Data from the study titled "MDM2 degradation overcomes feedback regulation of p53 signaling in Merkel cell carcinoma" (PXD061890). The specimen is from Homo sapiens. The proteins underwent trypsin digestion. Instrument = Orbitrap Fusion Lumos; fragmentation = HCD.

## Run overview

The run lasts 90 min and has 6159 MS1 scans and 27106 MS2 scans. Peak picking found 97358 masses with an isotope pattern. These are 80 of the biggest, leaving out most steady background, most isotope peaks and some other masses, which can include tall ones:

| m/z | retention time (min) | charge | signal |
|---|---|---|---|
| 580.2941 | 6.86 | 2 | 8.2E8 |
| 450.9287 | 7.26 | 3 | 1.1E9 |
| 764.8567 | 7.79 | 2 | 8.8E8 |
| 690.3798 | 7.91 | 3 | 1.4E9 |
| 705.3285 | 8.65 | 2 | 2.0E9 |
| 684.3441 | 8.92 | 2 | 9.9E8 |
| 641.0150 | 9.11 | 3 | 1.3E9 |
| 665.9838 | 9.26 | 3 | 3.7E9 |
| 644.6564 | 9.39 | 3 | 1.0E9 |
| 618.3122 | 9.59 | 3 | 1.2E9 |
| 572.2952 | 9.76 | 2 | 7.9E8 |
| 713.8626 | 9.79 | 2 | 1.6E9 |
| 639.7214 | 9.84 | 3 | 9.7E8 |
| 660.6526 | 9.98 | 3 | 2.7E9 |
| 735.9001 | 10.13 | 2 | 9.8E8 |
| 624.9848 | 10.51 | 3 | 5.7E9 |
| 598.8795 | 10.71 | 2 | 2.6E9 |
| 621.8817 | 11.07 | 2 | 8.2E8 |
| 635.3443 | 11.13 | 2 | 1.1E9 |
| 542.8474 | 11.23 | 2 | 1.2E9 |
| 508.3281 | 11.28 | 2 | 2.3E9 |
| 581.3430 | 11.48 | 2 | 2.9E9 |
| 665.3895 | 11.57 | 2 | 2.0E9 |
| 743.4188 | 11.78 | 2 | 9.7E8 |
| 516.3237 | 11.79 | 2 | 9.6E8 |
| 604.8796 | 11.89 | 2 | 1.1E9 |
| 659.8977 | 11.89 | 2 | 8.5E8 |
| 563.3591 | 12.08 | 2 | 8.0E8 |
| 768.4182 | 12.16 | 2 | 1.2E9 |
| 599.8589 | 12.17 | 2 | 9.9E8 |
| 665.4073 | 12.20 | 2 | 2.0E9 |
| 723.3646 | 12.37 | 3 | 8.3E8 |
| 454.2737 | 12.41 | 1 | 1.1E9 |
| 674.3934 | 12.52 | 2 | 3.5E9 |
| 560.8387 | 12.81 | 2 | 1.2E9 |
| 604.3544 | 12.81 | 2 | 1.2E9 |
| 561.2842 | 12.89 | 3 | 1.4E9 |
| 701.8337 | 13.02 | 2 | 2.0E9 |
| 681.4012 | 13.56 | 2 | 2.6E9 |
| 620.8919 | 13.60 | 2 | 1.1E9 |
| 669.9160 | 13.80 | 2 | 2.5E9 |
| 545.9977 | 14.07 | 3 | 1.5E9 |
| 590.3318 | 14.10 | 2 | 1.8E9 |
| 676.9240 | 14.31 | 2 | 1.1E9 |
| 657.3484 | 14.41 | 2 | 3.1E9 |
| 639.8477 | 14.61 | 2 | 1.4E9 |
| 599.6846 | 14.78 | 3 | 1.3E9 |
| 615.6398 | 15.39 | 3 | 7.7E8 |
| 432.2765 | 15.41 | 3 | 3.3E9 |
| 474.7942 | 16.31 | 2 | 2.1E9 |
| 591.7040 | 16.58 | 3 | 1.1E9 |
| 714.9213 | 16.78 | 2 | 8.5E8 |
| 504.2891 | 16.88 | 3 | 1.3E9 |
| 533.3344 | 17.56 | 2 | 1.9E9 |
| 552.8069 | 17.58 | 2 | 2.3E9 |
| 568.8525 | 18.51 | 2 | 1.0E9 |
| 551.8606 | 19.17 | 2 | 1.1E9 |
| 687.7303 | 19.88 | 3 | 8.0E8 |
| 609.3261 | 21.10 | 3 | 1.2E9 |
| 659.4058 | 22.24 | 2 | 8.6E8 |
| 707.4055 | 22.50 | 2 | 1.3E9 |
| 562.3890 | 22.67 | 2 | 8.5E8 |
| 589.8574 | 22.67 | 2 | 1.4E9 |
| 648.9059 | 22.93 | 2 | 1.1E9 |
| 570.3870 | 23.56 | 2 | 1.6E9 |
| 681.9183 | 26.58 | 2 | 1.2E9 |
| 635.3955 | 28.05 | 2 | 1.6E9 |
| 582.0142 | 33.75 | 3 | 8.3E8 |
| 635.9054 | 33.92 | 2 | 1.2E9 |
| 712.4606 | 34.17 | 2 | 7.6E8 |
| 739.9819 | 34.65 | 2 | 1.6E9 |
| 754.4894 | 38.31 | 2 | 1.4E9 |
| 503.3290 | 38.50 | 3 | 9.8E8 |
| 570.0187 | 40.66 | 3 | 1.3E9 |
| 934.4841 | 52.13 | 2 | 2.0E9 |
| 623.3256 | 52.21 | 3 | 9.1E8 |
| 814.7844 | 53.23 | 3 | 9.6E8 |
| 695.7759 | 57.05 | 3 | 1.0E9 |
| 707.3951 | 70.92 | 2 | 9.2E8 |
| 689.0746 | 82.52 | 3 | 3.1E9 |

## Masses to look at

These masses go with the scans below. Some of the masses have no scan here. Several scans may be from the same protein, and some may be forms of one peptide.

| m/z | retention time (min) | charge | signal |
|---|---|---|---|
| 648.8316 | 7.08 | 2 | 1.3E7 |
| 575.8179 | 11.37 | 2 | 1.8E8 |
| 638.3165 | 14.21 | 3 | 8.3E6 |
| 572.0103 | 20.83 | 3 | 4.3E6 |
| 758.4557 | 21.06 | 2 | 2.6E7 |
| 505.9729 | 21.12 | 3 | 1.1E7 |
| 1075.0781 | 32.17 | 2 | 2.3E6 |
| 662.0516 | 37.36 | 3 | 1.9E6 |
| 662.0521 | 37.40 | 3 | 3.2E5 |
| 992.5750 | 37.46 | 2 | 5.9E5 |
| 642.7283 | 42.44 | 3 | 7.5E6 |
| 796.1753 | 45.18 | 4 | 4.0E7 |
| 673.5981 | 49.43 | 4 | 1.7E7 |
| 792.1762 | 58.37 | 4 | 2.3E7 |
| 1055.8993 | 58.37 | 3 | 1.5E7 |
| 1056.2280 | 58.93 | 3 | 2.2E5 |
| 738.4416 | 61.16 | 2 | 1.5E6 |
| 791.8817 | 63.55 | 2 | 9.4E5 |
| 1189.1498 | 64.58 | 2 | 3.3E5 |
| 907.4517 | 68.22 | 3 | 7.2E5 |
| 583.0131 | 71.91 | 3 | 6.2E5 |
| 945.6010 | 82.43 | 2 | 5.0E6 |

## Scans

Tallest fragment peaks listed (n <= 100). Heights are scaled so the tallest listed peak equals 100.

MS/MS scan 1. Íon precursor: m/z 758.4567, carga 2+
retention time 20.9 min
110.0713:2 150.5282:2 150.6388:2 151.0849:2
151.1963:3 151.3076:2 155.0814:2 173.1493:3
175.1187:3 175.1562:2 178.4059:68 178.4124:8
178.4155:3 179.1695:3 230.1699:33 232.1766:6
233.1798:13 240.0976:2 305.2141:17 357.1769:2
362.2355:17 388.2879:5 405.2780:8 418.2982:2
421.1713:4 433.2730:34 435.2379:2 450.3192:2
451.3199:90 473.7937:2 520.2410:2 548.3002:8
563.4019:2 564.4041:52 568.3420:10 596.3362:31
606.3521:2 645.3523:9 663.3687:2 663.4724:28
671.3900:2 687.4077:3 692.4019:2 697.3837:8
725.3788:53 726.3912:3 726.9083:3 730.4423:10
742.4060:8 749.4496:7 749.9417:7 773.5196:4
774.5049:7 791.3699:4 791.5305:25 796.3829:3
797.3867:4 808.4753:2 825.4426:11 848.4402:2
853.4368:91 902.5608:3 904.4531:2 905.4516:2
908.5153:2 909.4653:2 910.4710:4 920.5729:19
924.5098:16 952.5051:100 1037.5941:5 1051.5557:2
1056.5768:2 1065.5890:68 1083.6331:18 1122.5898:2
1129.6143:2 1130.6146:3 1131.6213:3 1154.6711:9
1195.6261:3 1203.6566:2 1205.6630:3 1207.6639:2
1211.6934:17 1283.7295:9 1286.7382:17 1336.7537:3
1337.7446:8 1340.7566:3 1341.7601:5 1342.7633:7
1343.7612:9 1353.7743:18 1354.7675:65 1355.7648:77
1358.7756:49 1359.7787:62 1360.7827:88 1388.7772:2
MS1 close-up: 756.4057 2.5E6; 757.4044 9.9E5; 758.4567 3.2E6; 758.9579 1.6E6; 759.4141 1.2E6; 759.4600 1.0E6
Possible identities:
* (tmtpro)-GAYEQVIK(tmtpro) (high, 99%)
Protein: Calcium-transporting ATPase type 2C member 1 (ATP2C1, P98194)
Fragment assignments: [(451.3199, "y1+"), (564.4041, "y2+"), (663.4724, "y3+"), (791.5305, "y4+"), (920.5729, "y5+"), (1083.6331, "y6+"), (1154.6711, "y7+"), (362.2355, "b1+"), (433.2730, "b2+"), (596.3362, "b3+"), (725.3788, "b4+"), (853.4368, "b5+"), (952.5051, "b6+"), (1065.5890, "b7+"), (773.5196, "y4-H2O+"), (774.5049, "y4-NH3+"), (902.5608, "y5-H2O+"), (405.2780, "a2+"), (568.3420, "a3+"), (697.3837, "a4+"), (825.4426, "a5+"), (924.5098, "a6+"), (1037.5941, "a7+"), (749.4496, "parent-H2O++"), (749.9417, "parent-NH3++"), (357.1769, "int. EQV"), (421.1713, "int. YEQ"), (520.2410, "int. YEQV"), (305.2141, "tag ion")]

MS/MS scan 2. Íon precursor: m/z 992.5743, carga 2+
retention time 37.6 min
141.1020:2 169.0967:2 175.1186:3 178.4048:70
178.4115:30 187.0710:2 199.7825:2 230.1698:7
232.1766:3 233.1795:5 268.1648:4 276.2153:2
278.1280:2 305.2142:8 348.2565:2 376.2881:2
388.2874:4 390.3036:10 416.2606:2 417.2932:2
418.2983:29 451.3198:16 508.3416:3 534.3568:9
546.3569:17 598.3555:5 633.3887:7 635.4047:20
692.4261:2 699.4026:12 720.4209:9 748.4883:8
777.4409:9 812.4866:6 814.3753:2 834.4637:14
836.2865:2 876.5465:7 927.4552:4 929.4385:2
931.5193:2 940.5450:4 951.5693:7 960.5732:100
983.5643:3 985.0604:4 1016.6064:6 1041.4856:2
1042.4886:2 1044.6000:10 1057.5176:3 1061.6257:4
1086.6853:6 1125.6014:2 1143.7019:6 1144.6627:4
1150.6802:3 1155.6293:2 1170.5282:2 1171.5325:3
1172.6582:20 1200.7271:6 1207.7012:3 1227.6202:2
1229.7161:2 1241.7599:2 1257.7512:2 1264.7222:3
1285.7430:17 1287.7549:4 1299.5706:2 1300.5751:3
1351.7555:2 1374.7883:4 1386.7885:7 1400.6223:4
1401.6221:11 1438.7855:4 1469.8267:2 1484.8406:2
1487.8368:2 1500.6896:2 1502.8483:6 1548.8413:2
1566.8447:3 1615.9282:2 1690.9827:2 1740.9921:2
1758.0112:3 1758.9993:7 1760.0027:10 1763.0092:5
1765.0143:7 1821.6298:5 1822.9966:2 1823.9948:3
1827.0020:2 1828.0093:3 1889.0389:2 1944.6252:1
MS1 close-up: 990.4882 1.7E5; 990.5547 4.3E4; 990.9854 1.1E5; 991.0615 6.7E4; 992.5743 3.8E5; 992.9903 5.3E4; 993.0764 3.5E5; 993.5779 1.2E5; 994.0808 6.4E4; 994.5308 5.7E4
Possible identities:
* (tmtpro)-IQSSGGPLQITM(ox)K(tmtpro) (high, 99%)
Protein: Phosphopantothenate--cysteine ligase (PPCS, Q9HAB8)
Fragment assignments: [(451.3198, "y1+"), (598.3555, "y2+"), (699.4026, "y3+"), (812.4866, "y4+"), (940.5450, "y5+"), (1150.6802, "y7+"), (1207.7012, "y8+"), (1264.7222, "y9+"), (1351.7555, "y10+"), (1438.7855, "y11+"), (1566.8447, "y12+"), (418.2983, "b1+"), (546.3569, "b2+"), (633.3887, "b3+"), (720.4209, "b4+"), (777.4409, "b5+"), (834.4637, "b6+"), (931.5193, "b7+"), (1044.6000, "b8+"), (1172.6582, "b9+"), (1285.7430, "b10+"), (1386.7885, "b11+"), (534.3568, "y2-CH4SO+"), (635.4047, "y3-CH4SO+"), (748.4883, "y4-CH4SO+"), (876.5465, "y5-CH4SO+"), (1086.6853, "y7-CH4SO+"), (1143.7019, "y8-CH4SO+"), (1200.7271, "y9-CH4SO+"), (1287.7549, "y10-CH4SO+"), (1374.7883, "y11-CH4SO+"), (1502.8483, "y12-CH4SO+"), (1548.8413, "y12-H2O+"), (1155.6293, "b9-NH3+"), (1469.8267, "b12-CH4SO+"), (390.3036, "a1+"), (692.4261, "a4+"), (1016.6064, "a8+"), (1144.6627, "a9+"), (1257.7512, "a10+"), (960.5732, "parent-CH4SO++"), (983.5643, "parent-H2O++"), (268.1648, "int. GPL"), (305.2142, "tag ion")]

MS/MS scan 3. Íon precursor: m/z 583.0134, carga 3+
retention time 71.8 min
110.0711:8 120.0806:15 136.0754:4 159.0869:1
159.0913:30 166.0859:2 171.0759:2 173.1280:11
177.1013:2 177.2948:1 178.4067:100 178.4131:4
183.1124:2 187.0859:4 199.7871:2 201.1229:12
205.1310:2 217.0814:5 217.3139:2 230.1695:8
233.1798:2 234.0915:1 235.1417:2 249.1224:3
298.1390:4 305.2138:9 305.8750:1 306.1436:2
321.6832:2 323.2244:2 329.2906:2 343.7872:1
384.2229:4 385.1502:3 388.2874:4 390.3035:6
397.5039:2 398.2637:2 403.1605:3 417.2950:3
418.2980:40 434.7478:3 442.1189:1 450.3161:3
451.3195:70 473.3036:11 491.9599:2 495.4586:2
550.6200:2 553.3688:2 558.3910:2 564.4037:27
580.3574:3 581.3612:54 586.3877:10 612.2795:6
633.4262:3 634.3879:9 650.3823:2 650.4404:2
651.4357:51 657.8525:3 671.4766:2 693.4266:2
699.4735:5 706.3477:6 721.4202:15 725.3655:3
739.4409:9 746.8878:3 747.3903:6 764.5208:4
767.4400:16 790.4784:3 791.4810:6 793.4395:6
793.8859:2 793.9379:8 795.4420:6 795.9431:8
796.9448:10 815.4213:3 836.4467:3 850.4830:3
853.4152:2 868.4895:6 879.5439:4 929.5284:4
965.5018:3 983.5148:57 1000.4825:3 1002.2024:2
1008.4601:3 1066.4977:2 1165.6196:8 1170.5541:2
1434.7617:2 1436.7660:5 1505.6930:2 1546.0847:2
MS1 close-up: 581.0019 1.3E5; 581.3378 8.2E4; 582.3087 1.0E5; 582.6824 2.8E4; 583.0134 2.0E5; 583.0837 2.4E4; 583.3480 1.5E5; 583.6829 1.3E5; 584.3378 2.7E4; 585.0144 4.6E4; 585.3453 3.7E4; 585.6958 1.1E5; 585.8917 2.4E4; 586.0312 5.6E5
Possible identities:
* (tmtpro)-IYWTDISLK(tmtpro) (high, 99%)
Protein: Low-density lipoprotein receptor-related protein 6 (LRP6, O75581)
Fragment assignments: [(451.3195, "y1+"), (564.4037, "y2+"), (651.4357, "y3+"), (764.5208, "y4+"), (879.5439, "y5+"), (418.2980, "b1+"), (581.3612, "b2+"), (767.4400, "b3+"), (868.4895, "b4+"), (983.5148, "b5+"), (633.4262, "y3-H2O+"), (850.4830, "b4-H2O+"), (965.5018, "b5-H2O+"), (1165.6196, "b7-H2O+"), (390.3035, "a1+"), (553.3688, "a2+"), (739.4409, "a3+"), (173.1280, "int. IS-CO"), (183.1124, "int. IS-H2O"), (201.1229, "int. IS"), (217.0814, "int. TD"), (385.1502, "int. WTD-H2O"), (403.1605, "int. WTD"), (136.0754, "Imm-Y"), (159.0913, "Imm-W"), (305.2138, "tag ion")]

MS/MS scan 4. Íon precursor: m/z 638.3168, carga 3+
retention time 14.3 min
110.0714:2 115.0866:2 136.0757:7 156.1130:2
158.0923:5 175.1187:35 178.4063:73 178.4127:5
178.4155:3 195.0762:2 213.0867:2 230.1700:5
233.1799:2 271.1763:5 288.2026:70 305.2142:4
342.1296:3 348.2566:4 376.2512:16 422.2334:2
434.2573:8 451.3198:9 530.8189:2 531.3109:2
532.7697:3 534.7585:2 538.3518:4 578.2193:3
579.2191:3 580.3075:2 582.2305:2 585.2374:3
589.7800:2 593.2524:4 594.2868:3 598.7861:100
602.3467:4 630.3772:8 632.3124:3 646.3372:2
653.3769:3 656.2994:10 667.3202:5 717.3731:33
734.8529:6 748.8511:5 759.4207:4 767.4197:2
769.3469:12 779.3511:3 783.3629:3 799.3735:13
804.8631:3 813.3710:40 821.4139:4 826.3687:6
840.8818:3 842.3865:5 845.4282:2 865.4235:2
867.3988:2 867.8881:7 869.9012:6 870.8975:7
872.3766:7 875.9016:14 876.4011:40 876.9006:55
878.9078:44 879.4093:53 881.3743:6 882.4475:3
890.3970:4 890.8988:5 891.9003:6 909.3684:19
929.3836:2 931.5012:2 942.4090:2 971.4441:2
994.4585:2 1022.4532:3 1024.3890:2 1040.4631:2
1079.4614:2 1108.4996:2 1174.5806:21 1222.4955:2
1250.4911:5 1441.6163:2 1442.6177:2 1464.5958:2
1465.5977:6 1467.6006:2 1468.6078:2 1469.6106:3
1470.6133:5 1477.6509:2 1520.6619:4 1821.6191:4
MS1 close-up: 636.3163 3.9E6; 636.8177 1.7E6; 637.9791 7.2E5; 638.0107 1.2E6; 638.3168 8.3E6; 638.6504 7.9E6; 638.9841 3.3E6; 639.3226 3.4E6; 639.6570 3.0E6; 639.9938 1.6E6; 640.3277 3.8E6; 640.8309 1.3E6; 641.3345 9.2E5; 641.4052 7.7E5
Possible identities: no reliable match

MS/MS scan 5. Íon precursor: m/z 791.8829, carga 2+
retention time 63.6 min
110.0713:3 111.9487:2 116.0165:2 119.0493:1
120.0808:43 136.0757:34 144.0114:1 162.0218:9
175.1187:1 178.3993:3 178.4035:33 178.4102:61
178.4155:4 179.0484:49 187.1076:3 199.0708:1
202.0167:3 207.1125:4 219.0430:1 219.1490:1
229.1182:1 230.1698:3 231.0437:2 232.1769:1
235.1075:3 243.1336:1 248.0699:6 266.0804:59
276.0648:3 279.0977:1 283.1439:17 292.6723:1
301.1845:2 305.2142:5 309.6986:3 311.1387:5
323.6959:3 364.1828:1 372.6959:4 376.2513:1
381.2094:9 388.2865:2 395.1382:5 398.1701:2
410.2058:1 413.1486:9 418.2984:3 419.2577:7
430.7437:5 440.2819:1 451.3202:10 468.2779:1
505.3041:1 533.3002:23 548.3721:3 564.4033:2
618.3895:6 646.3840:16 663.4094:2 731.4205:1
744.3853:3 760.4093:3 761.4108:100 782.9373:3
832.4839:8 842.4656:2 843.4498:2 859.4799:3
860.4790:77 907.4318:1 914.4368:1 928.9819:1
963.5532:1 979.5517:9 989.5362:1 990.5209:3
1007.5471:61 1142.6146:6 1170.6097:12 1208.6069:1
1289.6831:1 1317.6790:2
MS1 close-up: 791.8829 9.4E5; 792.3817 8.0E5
Possible identities:
* (tmtpro)-NNIDVFYFSC(cam) (high, 99%)
Protein: AP-2 complex subunit beta (AP2B1, P63010)
Fragment assignments: [(179.0484, "y1+"), (266.0804, "y2+"), (413.1486, "y3+"), (419.2577, "b1+"), (533.3002, "b2+"), (646.3840, "b3+"), (761.4108, "b4+"), (860.4790, "b5+"), (1007.5471, "b6+"), (1170.6097, "b7+"), (1317.6790, "b8+"), (248.0699, "y2-H2O+"), (395.1382, "y3-H2O+"), (744.3853, "b4-NH3+"), (842.4656, "b5-H2O+"), (843.4498, "b5-NH3+"), (989.5362, "b6-H2O+"), (990.5209, "b6-NH3+"), (505.3041, "a2+"), (618.3895, "a3+"), (832.4839, "a5+"), (979.5517, "a6+"), (1142.6146, "a7+"), (1289.6831, "a8+"), (207.1125, "int. FS-CO"), (229.1182, "int. ID"), (235.1075, "int. FS"), (283.1439, "int. FY-CO"), (311.1387, "int. FY"), (398.1701, "int. YFS"), (410.2058, "int. VFY"), (120.0808, "Imm-F"), (136.0757, "Imm-Y"), (305.2142, "tag ion")]

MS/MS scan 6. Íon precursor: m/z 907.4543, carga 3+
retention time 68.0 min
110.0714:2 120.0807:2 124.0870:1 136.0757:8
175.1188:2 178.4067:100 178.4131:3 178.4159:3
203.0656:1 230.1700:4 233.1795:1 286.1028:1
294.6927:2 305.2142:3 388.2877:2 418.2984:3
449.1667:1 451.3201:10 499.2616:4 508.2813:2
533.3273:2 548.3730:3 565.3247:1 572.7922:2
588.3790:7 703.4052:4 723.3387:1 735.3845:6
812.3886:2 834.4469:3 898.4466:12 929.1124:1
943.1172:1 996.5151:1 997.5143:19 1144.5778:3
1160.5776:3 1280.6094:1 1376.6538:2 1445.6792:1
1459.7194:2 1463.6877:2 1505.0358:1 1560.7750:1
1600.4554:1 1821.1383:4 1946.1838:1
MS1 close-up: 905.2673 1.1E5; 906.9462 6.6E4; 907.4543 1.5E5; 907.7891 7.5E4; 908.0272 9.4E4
Possible identities:
* (tmtpro)-LDSDYVYTDSLFYMDHK(tmtpro) (high, 99%)
Protein: Fucose-1-phosphate guanylyltransferase (FPGT, O14772)
Fragment assignments: [(451.3201, "y1+"), (588.3790, "y2+"), (294.6927, "y2++"), (703.4052, "y3+"), (834.4469, "y4+"), (499.2616, "y5++"), (1144.5778, "y6+"), (572.7922, "y6++"), (1459.7194, "y9+"), (1560.7750, "y10+"), (418.2984, "b1+"), (533.3273, "b2+"), (735.3845, "b4+"), (898.4466, "b5+"), (997.5143, "b6+"), (1160.5776, "b7+"), (1376.6538, "b9+"), (1463.6877, "b10+"), (1445.6792, "b10-H2O+"), (203.0656, "int. DS"), (110.0714, "Imm-H"), (120.0807, "Imm-F"), (136.0757, "Imm-Y"), (305.2142, "tag ion")]

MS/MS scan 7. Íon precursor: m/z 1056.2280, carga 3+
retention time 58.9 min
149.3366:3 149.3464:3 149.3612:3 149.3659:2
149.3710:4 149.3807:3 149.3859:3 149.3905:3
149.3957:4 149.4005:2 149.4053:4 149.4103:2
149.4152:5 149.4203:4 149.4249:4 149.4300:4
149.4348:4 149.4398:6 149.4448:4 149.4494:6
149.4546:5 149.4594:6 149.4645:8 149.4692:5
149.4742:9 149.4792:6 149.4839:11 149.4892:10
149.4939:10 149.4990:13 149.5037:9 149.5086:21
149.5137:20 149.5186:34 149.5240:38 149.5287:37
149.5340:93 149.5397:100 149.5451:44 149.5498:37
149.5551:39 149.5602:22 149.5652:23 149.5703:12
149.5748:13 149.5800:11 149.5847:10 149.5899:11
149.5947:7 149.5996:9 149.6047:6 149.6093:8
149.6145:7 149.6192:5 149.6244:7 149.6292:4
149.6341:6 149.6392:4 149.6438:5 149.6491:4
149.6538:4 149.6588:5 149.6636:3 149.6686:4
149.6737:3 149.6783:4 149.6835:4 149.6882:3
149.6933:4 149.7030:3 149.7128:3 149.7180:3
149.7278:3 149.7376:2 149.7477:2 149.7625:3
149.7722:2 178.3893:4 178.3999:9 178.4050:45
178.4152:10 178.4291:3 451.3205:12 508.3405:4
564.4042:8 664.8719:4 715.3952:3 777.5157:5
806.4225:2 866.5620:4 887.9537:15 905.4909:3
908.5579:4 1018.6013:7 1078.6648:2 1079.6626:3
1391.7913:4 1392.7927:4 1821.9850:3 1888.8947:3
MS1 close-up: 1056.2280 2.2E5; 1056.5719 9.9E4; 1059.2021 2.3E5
Possible identities:
* (tmtpro)-EK(tmtpro)PSYDTETDPSEGLMNVLK(tmtpro) via the M+1 peak (very low, 35%)
* another sequence or form (medium, 65%)
Protein: Calcyclin-binding protein (CACYBP, Q9HB71), if the peptide is right
Fragment assignments: [(451.3205, "y1+"), (564.4042, "y2+"), (777.5157, "y4+"), (908.5579, "y5+"), (1078.6648, "y7+"), (1391.7913, "y10+"), (866.5620, "b2+"), (664.8719, "b6++"), (715.3952, "b7++"), (887.9537, "b10++"), (1079.6626, "y7+ M+1"), (1392.7927, "y10+ M+1")]

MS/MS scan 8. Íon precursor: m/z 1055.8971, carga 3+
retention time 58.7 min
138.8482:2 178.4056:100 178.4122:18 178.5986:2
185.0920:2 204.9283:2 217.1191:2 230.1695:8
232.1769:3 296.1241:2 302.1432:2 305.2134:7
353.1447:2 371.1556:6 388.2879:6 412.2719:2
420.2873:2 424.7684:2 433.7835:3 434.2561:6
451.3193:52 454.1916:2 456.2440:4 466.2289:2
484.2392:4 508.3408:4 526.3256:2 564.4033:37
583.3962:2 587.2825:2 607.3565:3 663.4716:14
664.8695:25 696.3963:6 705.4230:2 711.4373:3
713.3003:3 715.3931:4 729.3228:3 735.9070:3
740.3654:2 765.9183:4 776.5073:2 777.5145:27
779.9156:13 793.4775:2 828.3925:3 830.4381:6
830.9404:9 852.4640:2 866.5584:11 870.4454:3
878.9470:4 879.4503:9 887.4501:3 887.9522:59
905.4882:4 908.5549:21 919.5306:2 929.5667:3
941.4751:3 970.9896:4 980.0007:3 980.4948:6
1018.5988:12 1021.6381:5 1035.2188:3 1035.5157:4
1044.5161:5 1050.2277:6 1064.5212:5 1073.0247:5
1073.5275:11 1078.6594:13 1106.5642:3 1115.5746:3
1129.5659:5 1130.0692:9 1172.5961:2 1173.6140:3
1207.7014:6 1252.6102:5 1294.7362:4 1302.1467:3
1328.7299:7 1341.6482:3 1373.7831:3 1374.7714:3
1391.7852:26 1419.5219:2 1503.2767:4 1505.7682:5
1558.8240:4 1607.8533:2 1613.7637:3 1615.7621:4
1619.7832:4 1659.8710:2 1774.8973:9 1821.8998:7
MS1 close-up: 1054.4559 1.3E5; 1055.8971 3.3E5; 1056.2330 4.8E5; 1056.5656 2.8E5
Possible identities:
* (tmtpro)-EK(tmtpro)PSYDTETDPSEGLMNVLK(tmtpro) (high, 99%)
Protein: Calcyclin-binding protein (CACYBP, Q9HB71)
Fragment assignments: [(451.3193, "y1+"), (564.4033, "y2+"), (663.4716, "y3+"), (777.5145, "y4+"), (908.5549, "y5+"), (1021.6381, "y6+"), (1078.6594, "y7+"), (1207.7014, "y8+"), (1294.7362, "y9+"), (1391.7852, "y10+"), (696.3963, "y10++"), (1607.8533, "y12+"), (434.2561, "b1+"), (866.5584, "b2+"), (433.7835, "b2++"), (607.3565, "b5++"), (1328.7299, "b6+"), (664.8695, "b6++"), (715.3931, "b7++"), (1558.8240, "b8+"), (779.9156, "b8++"), (1659.8710, "b9+"), (830.4381, "b9++"), (1774.8973, "b10+"), (887.9522, "b10++"), (980.0007, "b12++"), (1044.5161, "b13++"), (1073.0247, "b14++"), (1129.5659, "b15++"), (1373.7831, "y10-H2O+"), (1374.7714, "y10-NH3+"), (878.9470, "b10-H2O++"), (970.9896, "b12-H2O++"), (1035.5157, "b13-H2O++"), (1064.5212, "b14-NH3++"), (1050.2277, "parent-NH3+++"), (185.0920, "int. PS"), (371.1556, "int. PSEG"), (484.2392, "int. PSEGL"), (305.2134, "tag ion"), (830.9404, "b9++ M+1"), (980.4948, "b12++ M+1"), (1073.5275, "b14++ M+1"), (1130.0692, "b15++ M+1")]

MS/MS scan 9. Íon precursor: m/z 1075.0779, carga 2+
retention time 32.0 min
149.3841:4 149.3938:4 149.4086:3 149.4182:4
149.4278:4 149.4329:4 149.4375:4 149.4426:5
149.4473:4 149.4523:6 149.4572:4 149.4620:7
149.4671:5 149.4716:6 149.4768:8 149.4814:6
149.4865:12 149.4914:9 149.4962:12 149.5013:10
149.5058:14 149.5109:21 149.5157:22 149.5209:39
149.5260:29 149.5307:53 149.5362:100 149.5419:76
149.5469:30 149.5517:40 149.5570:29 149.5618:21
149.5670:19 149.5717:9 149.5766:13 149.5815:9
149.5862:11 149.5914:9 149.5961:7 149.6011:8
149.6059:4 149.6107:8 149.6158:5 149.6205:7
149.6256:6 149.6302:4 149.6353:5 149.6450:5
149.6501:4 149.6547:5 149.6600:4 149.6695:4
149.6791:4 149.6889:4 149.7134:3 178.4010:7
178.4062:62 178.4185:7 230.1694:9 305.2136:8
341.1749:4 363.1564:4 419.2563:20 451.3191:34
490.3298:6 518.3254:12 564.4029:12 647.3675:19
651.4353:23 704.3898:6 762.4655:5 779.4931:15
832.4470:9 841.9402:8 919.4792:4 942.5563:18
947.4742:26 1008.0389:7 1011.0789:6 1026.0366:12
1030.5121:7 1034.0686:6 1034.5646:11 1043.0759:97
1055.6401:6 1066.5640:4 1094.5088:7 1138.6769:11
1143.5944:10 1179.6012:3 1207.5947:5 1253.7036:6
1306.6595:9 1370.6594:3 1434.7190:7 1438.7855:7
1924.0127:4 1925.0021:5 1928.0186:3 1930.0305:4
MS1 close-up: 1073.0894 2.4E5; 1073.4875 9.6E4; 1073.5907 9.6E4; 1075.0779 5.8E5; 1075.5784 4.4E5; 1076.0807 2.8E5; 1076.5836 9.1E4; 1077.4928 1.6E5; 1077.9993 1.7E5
Possible identities:
* (tmtpro)-NVEGQDM(ox)LYQSLK(tmtpro) (high, 99%)
Protein: AP-2 complex subunit beta (AP2B1, P63010) (or a close relative)
Fragment assignments: [(451.3191, "y1+"), (564.4029, "y2+"), (651.4353, "y3+"), (779.4931, "y4+"), (942.5563, "y5+"), (1055.6401, "y6+"), (419.2563, "b1+"), (518.3254, "b2+"), (647.3675, "b3+"), (704.3898, "b4+"), (832.4470, "b5+"), (947.4742, "b6+"), (1094.5088, "b7+"), (1207.5947, "b8+"), (1370.6594, "b9+"), (762.4655, "y4-NH3+"), (1138.6769, "y7-CH4SO+"), (1253.7036, "y8-CH4SO+"), (1438.7855, "y10-CH4SO+"), (1030.5121, "b7-CH4SO+"), (1143.5944, "b8-CH4SO+"), (1306.6595, "b9-CH4SO+"), (1434.7190, "b10-CH4SO+"), (490.3298, "a2+"), (919.4792, "a6+"), (1179.6012, "a8+"), (1043.0759, "parent-CH4SO++"), (1066.5640, "parent-NH3++"), (305.2136, "tag ion")]

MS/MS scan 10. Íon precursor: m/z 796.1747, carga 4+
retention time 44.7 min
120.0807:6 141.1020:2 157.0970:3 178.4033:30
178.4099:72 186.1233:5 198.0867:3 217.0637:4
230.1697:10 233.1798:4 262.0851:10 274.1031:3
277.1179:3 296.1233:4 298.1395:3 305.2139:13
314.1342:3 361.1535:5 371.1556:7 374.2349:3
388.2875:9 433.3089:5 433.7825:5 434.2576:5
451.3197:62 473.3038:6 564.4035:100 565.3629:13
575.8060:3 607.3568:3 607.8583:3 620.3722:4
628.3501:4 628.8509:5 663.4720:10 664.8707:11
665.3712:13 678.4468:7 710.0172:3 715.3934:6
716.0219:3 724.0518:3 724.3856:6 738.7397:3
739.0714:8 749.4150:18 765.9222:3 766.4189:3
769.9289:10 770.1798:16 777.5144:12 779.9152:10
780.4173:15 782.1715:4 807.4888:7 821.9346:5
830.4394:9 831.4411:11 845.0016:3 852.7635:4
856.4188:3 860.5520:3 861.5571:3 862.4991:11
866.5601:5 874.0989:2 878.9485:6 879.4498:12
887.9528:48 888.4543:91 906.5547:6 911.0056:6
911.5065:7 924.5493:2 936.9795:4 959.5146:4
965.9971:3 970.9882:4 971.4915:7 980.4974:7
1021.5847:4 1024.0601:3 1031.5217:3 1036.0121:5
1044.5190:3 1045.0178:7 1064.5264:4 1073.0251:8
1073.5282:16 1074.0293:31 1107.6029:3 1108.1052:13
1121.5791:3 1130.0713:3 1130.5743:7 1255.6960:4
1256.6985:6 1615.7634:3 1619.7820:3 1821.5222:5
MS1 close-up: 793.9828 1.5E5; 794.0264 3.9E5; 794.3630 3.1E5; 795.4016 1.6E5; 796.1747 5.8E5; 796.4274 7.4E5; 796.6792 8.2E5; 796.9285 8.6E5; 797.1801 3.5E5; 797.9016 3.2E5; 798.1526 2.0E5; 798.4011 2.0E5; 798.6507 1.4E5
Against scan 8, the neutral mass is about 16.00 Da heavier. Shared peaks include that scan's b9++, b10++, b13++, b14++, y1+, y2+, y3+ and y4+. Shifted by that mass: that scan's y5+ to 924.5493.
Possible identities:
* (tmtpro)-EK(tmtpro)PSYDTETDPSEGLM(ox)NVLK(tmtpro) (high, 99%)
Protein: Calcyclin-binding protein (CACYBP, Q9HB71)
Fragment assignments: [(451.3197, "y1+"), (564.4035, "y2+"), (663.4720, "y3+"), (777.5144, "y4+"), (924.5493, "y5+"), (434.2576, "b1+"), (866.5601, "b2+"), (433.7825, "b2++"), (607.3568, "b5++"), (664.8707, "b6++"), (715.3934, "b7++"), (779.9152, "b8++"), (830.4394, "b9++"), (887.9528, "b10++"), (1044.5190, "b13++"), (1073.0251, "b14++"), (433.3089, "y1-H2O+"), (860.5520, "y5-CH4SO+"), (473.3038, "b3-H2O++"), (878.9485, "b10-H2O++"), (970.9882, "b12-H2O++"), (1036.0121, "b13-NH3++"), (274.1031, "int. SEG"), (296.1233, "int. TDP-H2O"), (314.1342, "int. TDP"), (361.1535, "int. M(ox)NV"), (371.1556, "int. PSEG"), (305.2139, "tag ion"), (607.8583, "b5++ M+1"), (665.3712, "b6++ M+1"), (780.4173, "b8++ M+1"), (861.5571, "y5-CH4SO+ M+1"), (888.4543, "b10++ M+1"), (971.4915, "b12-H2O++ M+1"), (1073.5282, "b14++ M+1"), (1074.0293, "b14++ M+2")]

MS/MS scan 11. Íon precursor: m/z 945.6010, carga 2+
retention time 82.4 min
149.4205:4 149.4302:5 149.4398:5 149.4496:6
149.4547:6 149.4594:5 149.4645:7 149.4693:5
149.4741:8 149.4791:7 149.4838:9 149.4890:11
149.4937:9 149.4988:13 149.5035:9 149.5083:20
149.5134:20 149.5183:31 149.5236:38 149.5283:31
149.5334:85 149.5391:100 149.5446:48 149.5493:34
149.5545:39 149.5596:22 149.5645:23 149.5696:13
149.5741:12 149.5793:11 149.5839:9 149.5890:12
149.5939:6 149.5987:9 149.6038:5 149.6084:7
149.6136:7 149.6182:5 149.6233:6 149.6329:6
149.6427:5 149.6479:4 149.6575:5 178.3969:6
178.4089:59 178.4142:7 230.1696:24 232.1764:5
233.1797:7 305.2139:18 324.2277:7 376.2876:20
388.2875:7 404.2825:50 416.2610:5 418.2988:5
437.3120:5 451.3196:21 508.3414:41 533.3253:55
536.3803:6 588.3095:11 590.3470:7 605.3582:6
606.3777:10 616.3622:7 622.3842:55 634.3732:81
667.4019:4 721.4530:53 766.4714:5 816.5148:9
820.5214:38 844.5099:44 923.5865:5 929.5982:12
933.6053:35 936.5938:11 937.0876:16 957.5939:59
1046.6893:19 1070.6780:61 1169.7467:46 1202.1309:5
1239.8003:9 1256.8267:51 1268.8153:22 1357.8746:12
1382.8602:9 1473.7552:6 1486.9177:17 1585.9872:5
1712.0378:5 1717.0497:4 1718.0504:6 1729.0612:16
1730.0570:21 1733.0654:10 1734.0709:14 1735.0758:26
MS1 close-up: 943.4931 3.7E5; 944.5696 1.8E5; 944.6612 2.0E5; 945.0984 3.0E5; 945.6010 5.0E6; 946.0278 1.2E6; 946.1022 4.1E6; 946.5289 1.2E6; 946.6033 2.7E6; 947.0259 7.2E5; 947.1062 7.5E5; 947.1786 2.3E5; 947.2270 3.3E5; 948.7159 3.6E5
Possible identities:
* (tmtpro)-VETPLLLVVNGK(tmtpro) (high, 99%)
Protein: Tetratricopeptide repeat protein 5 (TTC5, Q8N0Z6)
Fragment assignments: [(451.3196, "y1+"), (508.3414, "y2+"), (622.3842, "y3+"), (721.4530, "y4+"), (820.5214, "y5+"), (933.6053, "y6+"), (1046.6893, "y7+"), (1256.8267, "y9+"), (1357.8746, "y10+"), (1486.9177, "y11+"), (404.2825, "b1+"), (533.3253, "b2+"), (634.3732, "b3+"), (844.5099, "b5+"), (957.5939, "b6+"), (1070.6780, "b7+"), (1169.7467, "b8+"), (1268.8153, "b9+"), (1382.8602, "b10+"), (605.3582, "y3-NH3+"), (1239.8003, "y9-NH3+"), (616.3622, "b3-H2O+"), (376.2876, "a1+"), (606.3777, "a3+"), (816.5148, "a5+"), (929.5982, "a6+"), (936.5938, "parent-H2O++"), (937.0876, "parent-NH3++"), (324.2277, "int. PLL"), (437.3120, "int. PLLL"), (536.3803, "int. PLLLV"), (305.2139, "tag ion")]

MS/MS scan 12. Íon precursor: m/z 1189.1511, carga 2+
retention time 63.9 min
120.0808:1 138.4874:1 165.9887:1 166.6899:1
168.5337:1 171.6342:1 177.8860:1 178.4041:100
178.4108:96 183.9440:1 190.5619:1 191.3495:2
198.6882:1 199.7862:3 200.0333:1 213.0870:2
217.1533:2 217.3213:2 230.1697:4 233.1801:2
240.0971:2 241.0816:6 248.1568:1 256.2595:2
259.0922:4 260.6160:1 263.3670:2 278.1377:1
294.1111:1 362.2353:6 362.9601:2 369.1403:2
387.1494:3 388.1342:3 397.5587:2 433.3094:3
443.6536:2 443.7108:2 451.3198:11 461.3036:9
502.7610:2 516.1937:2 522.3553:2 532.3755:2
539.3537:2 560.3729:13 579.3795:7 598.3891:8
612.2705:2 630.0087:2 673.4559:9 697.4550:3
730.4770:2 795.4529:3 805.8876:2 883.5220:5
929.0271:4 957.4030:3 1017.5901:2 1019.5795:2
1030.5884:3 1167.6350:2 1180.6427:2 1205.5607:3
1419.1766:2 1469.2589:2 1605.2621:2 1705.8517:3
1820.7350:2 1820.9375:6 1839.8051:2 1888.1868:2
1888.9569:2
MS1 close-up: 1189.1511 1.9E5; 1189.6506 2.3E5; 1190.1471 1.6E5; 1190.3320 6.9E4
Possible identities:
* (tmtpro)-GVVIGTGENSEFGEVFK(tmtpro) (high, 99%)
Protein: Calcium-transporting ATPase type 2C member 1 (ATP2C1, P98194)
Fragment assignments: [(451.3198, "y1+"), (598.3891, "y2+"), (697.4550, "y3+"), (883.5220, "y5+"), (1030.5884, "y6+"), (362.2353, "b1+"), (461.3036, "b2+"), (560.3729, "b3+"), (673.4559, "b4+"), (730.4770, "b5+"), (1017.5901, "b8+"), (433.3094, "a2+"), (532.3755, "a3+"), (1180.6427, "parent-NH3++"), (120.0808, "Imm-F")]

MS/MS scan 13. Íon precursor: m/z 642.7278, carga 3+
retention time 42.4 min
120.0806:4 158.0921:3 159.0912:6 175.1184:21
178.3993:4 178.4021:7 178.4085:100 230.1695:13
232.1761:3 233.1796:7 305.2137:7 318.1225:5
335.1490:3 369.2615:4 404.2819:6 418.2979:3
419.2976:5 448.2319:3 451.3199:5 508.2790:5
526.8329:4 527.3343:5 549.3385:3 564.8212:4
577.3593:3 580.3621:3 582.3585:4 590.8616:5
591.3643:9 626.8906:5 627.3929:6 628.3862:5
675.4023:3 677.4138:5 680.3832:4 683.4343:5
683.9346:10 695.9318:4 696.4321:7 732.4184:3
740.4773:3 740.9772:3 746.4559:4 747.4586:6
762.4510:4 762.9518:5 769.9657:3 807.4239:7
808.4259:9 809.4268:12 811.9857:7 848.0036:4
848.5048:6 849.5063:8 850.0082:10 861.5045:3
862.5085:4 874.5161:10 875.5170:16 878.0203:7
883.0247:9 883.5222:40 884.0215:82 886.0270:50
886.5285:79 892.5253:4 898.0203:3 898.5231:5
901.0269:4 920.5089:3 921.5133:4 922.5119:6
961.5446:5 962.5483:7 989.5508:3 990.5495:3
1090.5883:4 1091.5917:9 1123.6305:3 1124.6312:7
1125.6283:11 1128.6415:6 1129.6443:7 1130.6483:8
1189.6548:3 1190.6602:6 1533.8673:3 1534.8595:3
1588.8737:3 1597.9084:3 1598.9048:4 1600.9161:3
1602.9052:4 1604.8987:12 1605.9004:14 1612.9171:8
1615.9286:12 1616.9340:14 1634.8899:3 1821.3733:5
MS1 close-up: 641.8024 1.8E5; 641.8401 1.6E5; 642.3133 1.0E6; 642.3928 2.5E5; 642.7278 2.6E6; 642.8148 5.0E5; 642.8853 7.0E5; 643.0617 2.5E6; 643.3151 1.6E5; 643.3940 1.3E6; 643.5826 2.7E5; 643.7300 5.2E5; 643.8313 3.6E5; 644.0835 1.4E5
Possible identities:
* (tmtpro)-VK(tmtpro)TDTVLILC(cam)R (fairly high, 90%)
Protein: Calcyclin-binding protein (CACYBP, Q9HB71)
Fragment assignments: [(175.1184, "y1+"), (335.1490, "y2+"), (448.2319, "y3+"), (874.5161, "y7+"), (989.5508, "y8+"), (1090.5883, "y9+"), (404.2819, "b1+"), (526.8329, "b4++"), (577.3593, "b5++"), (626.8906, "b6++"), (683.4343, "b7++"), (158.0921, "y1-NH3+"), (318.1225, "y2-NH3+"), (305.2137, "tag ion"), (527.3343, "b4++ M+1"), (627.3929, "b6++ M+1"), (990.5495, "y8+ M+1")]

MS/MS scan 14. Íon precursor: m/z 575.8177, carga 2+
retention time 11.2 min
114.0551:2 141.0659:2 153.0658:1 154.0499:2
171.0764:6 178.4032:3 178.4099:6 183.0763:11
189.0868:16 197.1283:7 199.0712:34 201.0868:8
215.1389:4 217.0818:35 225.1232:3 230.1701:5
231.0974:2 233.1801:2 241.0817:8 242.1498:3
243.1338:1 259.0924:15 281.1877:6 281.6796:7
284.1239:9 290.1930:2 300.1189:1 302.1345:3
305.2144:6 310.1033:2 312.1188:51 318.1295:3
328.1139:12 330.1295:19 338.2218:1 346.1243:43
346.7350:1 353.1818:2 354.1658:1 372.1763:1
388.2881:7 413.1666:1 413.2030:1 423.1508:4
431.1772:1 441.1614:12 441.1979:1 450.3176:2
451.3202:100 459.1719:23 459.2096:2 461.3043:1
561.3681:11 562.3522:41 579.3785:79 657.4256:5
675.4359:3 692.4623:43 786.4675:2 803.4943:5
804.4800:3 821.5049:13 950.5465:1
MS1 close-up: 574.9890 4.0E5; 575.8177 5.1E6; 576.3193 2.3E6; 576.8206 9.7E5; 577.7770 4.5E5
Possible identities:
* (ac)-ASEELQK(tmtpro) (high, 99%)
Protein: Calcyclin-binding protein (CACYBP, Q9HB71)
Fragment assignments: [(451.3202, "y1+"), (579.3785, "y2+"), (692.4623, "y3+"), (821.5049, "y4+"), (950.5465, "y5+"), (114.0551, "b1+"), (201.0868, "b2+"), (330.1295, "b3+"), (459.1719, "b4+"), (561.3681, "y2-H2O+"), (562.3522, "y2-NH3+"), (675.4359, "y3-NH3+"), (803.4943, "y4-H2O+"), (804.4800, "y4-NH3+"), (183.0763, "b2-H2O+"), (312.1188, "b3-H2O+"), (441.1614, "b4-H2O+"), (302.1345, "a3+"), (431.1772, "a4+"), (189.0868, "int. SE-CO"), (199.0712, "int. SE-H2O"), (215.1389, "int. EL-CO"), (217.0818, "int. SE"), (225.1232, "int. EL-H2O"), (231.0974, "int. EE-CO"), (241.0817, "int. EE-H2O"), (242.1498, "int. LQ"), (243.1338, "int. EL"), (259.0924, "int. EE"), (328.1139, "int. SEE-H2O"), (346.1243, "int. SEE"), (354.1658, "int. EEL-H2O"), (372.1763, "int. EEL"), (459.2096, "int. SEEL"), (305.2144, "tag ion")]

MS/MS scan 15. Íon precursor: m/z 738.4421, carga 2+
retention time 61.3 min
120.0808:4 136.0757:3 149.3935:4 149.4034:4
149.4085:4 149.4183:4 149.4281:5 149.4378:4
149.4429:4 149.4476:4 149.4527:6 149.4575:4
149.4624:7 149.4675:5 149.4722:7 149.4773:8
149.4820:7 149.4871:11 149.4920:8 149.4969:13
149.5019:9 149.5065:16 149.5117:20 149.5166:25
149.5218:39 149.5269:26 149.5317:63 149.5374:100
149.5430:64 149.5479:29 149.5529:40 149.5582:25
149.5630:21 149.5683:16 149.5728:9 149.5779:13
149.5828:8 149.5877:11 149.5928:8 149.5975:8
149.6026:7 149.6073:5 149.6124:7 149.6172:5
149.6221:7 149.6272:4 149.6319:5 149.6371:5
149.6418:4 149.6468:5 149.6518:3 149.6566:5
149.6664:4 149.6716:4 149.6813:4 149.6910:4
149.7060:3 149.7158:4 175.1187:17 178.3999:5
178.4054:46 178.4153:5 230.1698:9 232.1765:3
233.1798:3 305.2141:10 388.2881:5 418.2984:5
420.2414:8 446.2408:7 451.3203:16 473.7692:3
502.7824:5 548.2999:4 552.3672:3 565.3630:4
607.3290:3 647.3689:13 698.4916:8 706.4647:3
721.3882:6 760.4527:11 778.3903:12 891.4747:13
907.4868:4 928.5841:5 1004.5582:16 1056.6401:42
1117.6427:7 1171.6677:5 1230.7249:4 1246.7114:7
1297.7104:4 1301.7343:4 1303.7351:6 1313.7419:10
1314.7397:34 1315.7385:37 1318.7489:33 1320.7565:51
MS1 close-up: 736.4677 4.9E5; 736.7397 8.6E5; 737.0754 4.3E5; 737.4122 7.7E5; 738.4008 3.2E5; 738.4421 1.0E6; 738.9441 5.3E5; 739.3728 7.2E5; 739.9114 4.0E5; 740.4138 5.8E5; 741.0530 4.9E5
Possible identities:
* (tmtpro)-DGATELLLLAR (fairly high, 90%)
Protein: Low-density lipoprotein receptor-related protein 6 (LRP6, O75581)
Fragment assignments: [(175.1187, "y1+"), (698.4916, "y6+"), (928.5841, "y8+"), (1056.6401, "y10+"), (420.2414, "b1+"), (548.2999, "b3+"), (778.3903, "b5+"), (891.4747, "b6+"), (1004.5582, "b7+"), (1117.6427, "b8+"), (1230.7249, "b9+"), (305.2141, "tag ion")]

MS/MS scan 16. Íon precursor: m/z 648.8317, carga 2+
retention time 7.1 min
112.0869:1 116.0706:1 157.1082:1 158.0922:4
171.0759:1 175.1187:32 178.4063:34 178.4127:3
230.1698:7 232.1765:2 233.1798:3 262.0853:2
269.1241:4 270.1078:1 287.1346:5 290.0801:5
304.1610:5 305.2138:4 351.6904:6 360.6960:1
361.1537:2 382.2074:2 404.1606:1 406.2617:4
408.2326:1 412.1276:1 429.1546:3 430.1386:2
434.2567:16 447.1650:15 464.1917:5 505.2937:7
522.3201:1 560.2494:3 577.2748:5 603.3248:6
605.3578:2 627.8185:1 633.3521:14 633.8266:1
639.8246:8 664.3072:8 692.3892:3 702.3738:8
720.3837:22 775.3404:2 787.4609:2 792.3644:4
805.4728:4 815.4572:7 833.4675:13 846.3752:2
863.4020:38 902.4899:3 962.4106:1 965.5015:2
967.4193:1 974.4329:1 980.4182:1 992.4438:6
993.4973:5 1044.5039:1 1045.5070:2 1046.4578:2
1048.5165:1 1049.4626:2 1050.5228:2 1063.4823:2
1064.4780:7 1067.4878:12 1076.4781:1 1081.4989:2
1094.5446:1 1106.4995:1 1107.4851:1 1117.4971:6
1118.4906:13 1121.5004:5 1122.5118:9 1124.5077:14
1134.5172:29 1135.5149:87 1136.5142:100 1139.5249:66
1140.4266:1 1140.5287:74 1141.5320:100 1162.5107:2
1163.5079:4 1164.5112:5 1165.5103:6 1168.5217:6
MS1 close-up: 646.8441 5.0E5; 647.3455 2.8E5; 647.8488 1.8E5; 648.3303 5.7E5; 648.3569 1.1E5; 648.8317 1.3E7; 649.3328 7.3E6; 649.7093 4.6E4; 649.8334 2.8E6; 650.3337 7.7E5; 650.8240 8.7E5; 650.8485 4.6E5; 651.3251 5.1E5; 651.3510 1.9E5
Possible identities:
* (tmtpro)-EAQSIC(cam)ER (high, 99%)
Protein: AP-2 complex subunit beta (AP2B1, P63010) (or a close relative)
Fragment assignments: [(175.1187, "y1+"), (304.1610, "y2+"), (464.1917, "y3+"), (577.2748, "y4+"), (664.3072, "y5+"), (792.3644, "y6+"), (863.4020, "y7+"), (434.2567, "b1+"), (505.2937, "b2+"), (633.3521, "b3+"), (720.3837, "b4+"), (833.4675, "b5+"), (993.4973, "b6+"), (157.1082, "y1-H2O+"), (158.0922, "y1-NH3+"), (287.1346, "y2-NH3+"), (447.1650, "y3-NH3+"), (560.2494, "y4-NH3+"), (775.3404, "y6-NH3+"), (846.3752, "y7-NH3+"), (702.3738, "b4-H2O+"), (815.4572, "b5-H2O+"), (406.2617, "a1+"), (605.3578, "a3+"), (692.3892, "a4+"), (805.4728, "a5+"), (965.5015, "a6+"), (639.8246, "parent-H2O++"), (361.1537, "int. SIC(cam)"), (112.0869, "Imm-R-NH3"), (305.2138, "tag ion")]

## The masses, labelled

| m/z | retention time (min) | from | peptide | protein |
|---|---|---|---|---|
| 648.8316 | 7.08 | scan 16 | (tmtpro)-EAQSIC(cam)ER | AP2B1 (or a close relative) |
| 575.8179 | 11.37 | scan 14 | (ac)-ASEELQK(tmtpro) | CACYBP |
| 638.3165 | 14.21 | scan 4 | unknown | - |
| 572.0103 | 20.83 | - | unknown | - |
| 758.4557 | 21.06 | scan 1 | (tmtpro)-GAYEQVIK(tmtpro) | ATP2C1 |
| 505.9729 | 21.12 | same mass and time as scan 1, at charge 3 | (tmtpro)-GAYEQVIK(tmtpro) | ATP2C1 |
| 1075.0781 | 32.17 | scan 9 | (tmtpro)-NVEGQDM(ox)LYQSLK(tmtpro) | AP2B1 (or a close relative) |
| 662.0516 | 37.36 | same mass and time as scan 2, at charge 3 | (tmtpro)-IQSSGGPLQITM(ox)K(tmtpro) | PPCS |
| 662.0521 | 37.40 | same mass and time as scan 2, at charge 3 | (tmtpro)-IQSSGGPLQITM(ox)K(tmtpro) | PPCS |
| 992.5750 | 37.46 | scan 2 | (tmtpro)-IQSSGGPLQITM(ox)K(tmtpro) | PPCS |
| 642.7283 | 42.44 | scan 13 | (tmtpro)-VK(tmtpro)TDTVLILC(cam)R | CACYBP |
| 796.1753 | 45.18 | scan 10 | (tmtpro)-EK(tmtpro)PSYDTETDPSEGLM(ox)NVLK(tmtpro) | CACYBP |
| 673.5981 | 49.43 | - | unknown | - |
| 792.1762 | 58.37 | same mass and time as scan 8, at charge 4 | (tmtpro)-EK(tmtpro)PSYDTETDPSEGLMNVLK(tmtpro) | CACYBP |
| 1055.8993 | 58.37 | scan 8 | (tmtpro)-EK(tmtpro)PSYDTETDPSEGLMNVLK(tmtpro) | CACYBP |
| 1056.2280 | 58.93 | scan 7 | (tmtpro)-EK(tmtpro)PSYDTETDPSEGLMNVLK(tmtpro) via the M+1 peak (only a guess) | CACYBP, if the peptide is right |
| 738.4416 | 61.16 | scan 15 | (tmtpro)-DGATELLLLAR | LRP6 |
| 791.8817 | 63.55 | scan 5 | (tmtpro)-NNIDVFYFSC(cam) | AP2B1 |
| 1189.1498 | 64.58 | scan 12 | (tmtpro)-GVVIGTGENSEFGEVFK(tmtpro) | ATP2C1 |
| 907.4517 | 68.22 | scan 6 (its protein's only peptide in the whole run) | (tmtpro)-LDSDYVYTDSLFYMDHK(tmtpro) | FPGT (rests on one peptide) |
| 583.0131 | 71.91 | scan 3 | (tmtpro)-IYWTDISLK(tmtpro) | LRP6 |
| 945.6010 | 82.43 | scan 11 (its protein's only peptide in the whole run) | (tmtpro)-VETPLLLVVNGK(tmtpro) | TTC5 (rests on one peptide) |

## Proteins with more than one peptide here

- Scans 1 and 12: 2 peptides of Calcium-transporting ATPase type 2C member 1 (ATP2C1, P98194). These scans cover residues 230-246 and 481-488 of its 919 residues.
- Scans 3 and 15: 2 peptides of Low-density lipoprotein receptor-related protein 6 (LRP6, O75581). These scans cover residues 325-335 and 676-684 of its 1613 residues.
- Scans 5, 9 and 16: 3 peptides of AP-2 complex subunit beta (AP2B1, P63010). These scans cover residues 236-243, 809-818 and 880-892 of its 937 residues. 2 of the peptides could also come from a close relative.
- Scans 8, 10, 13 and 14: 3 peptides of Calcyclin-binding protein (CACYBP, Q9HB71). These scans cover residues 2-8, 145-155 and 177-196 of its 228 residues. Scan 7 may belong here too.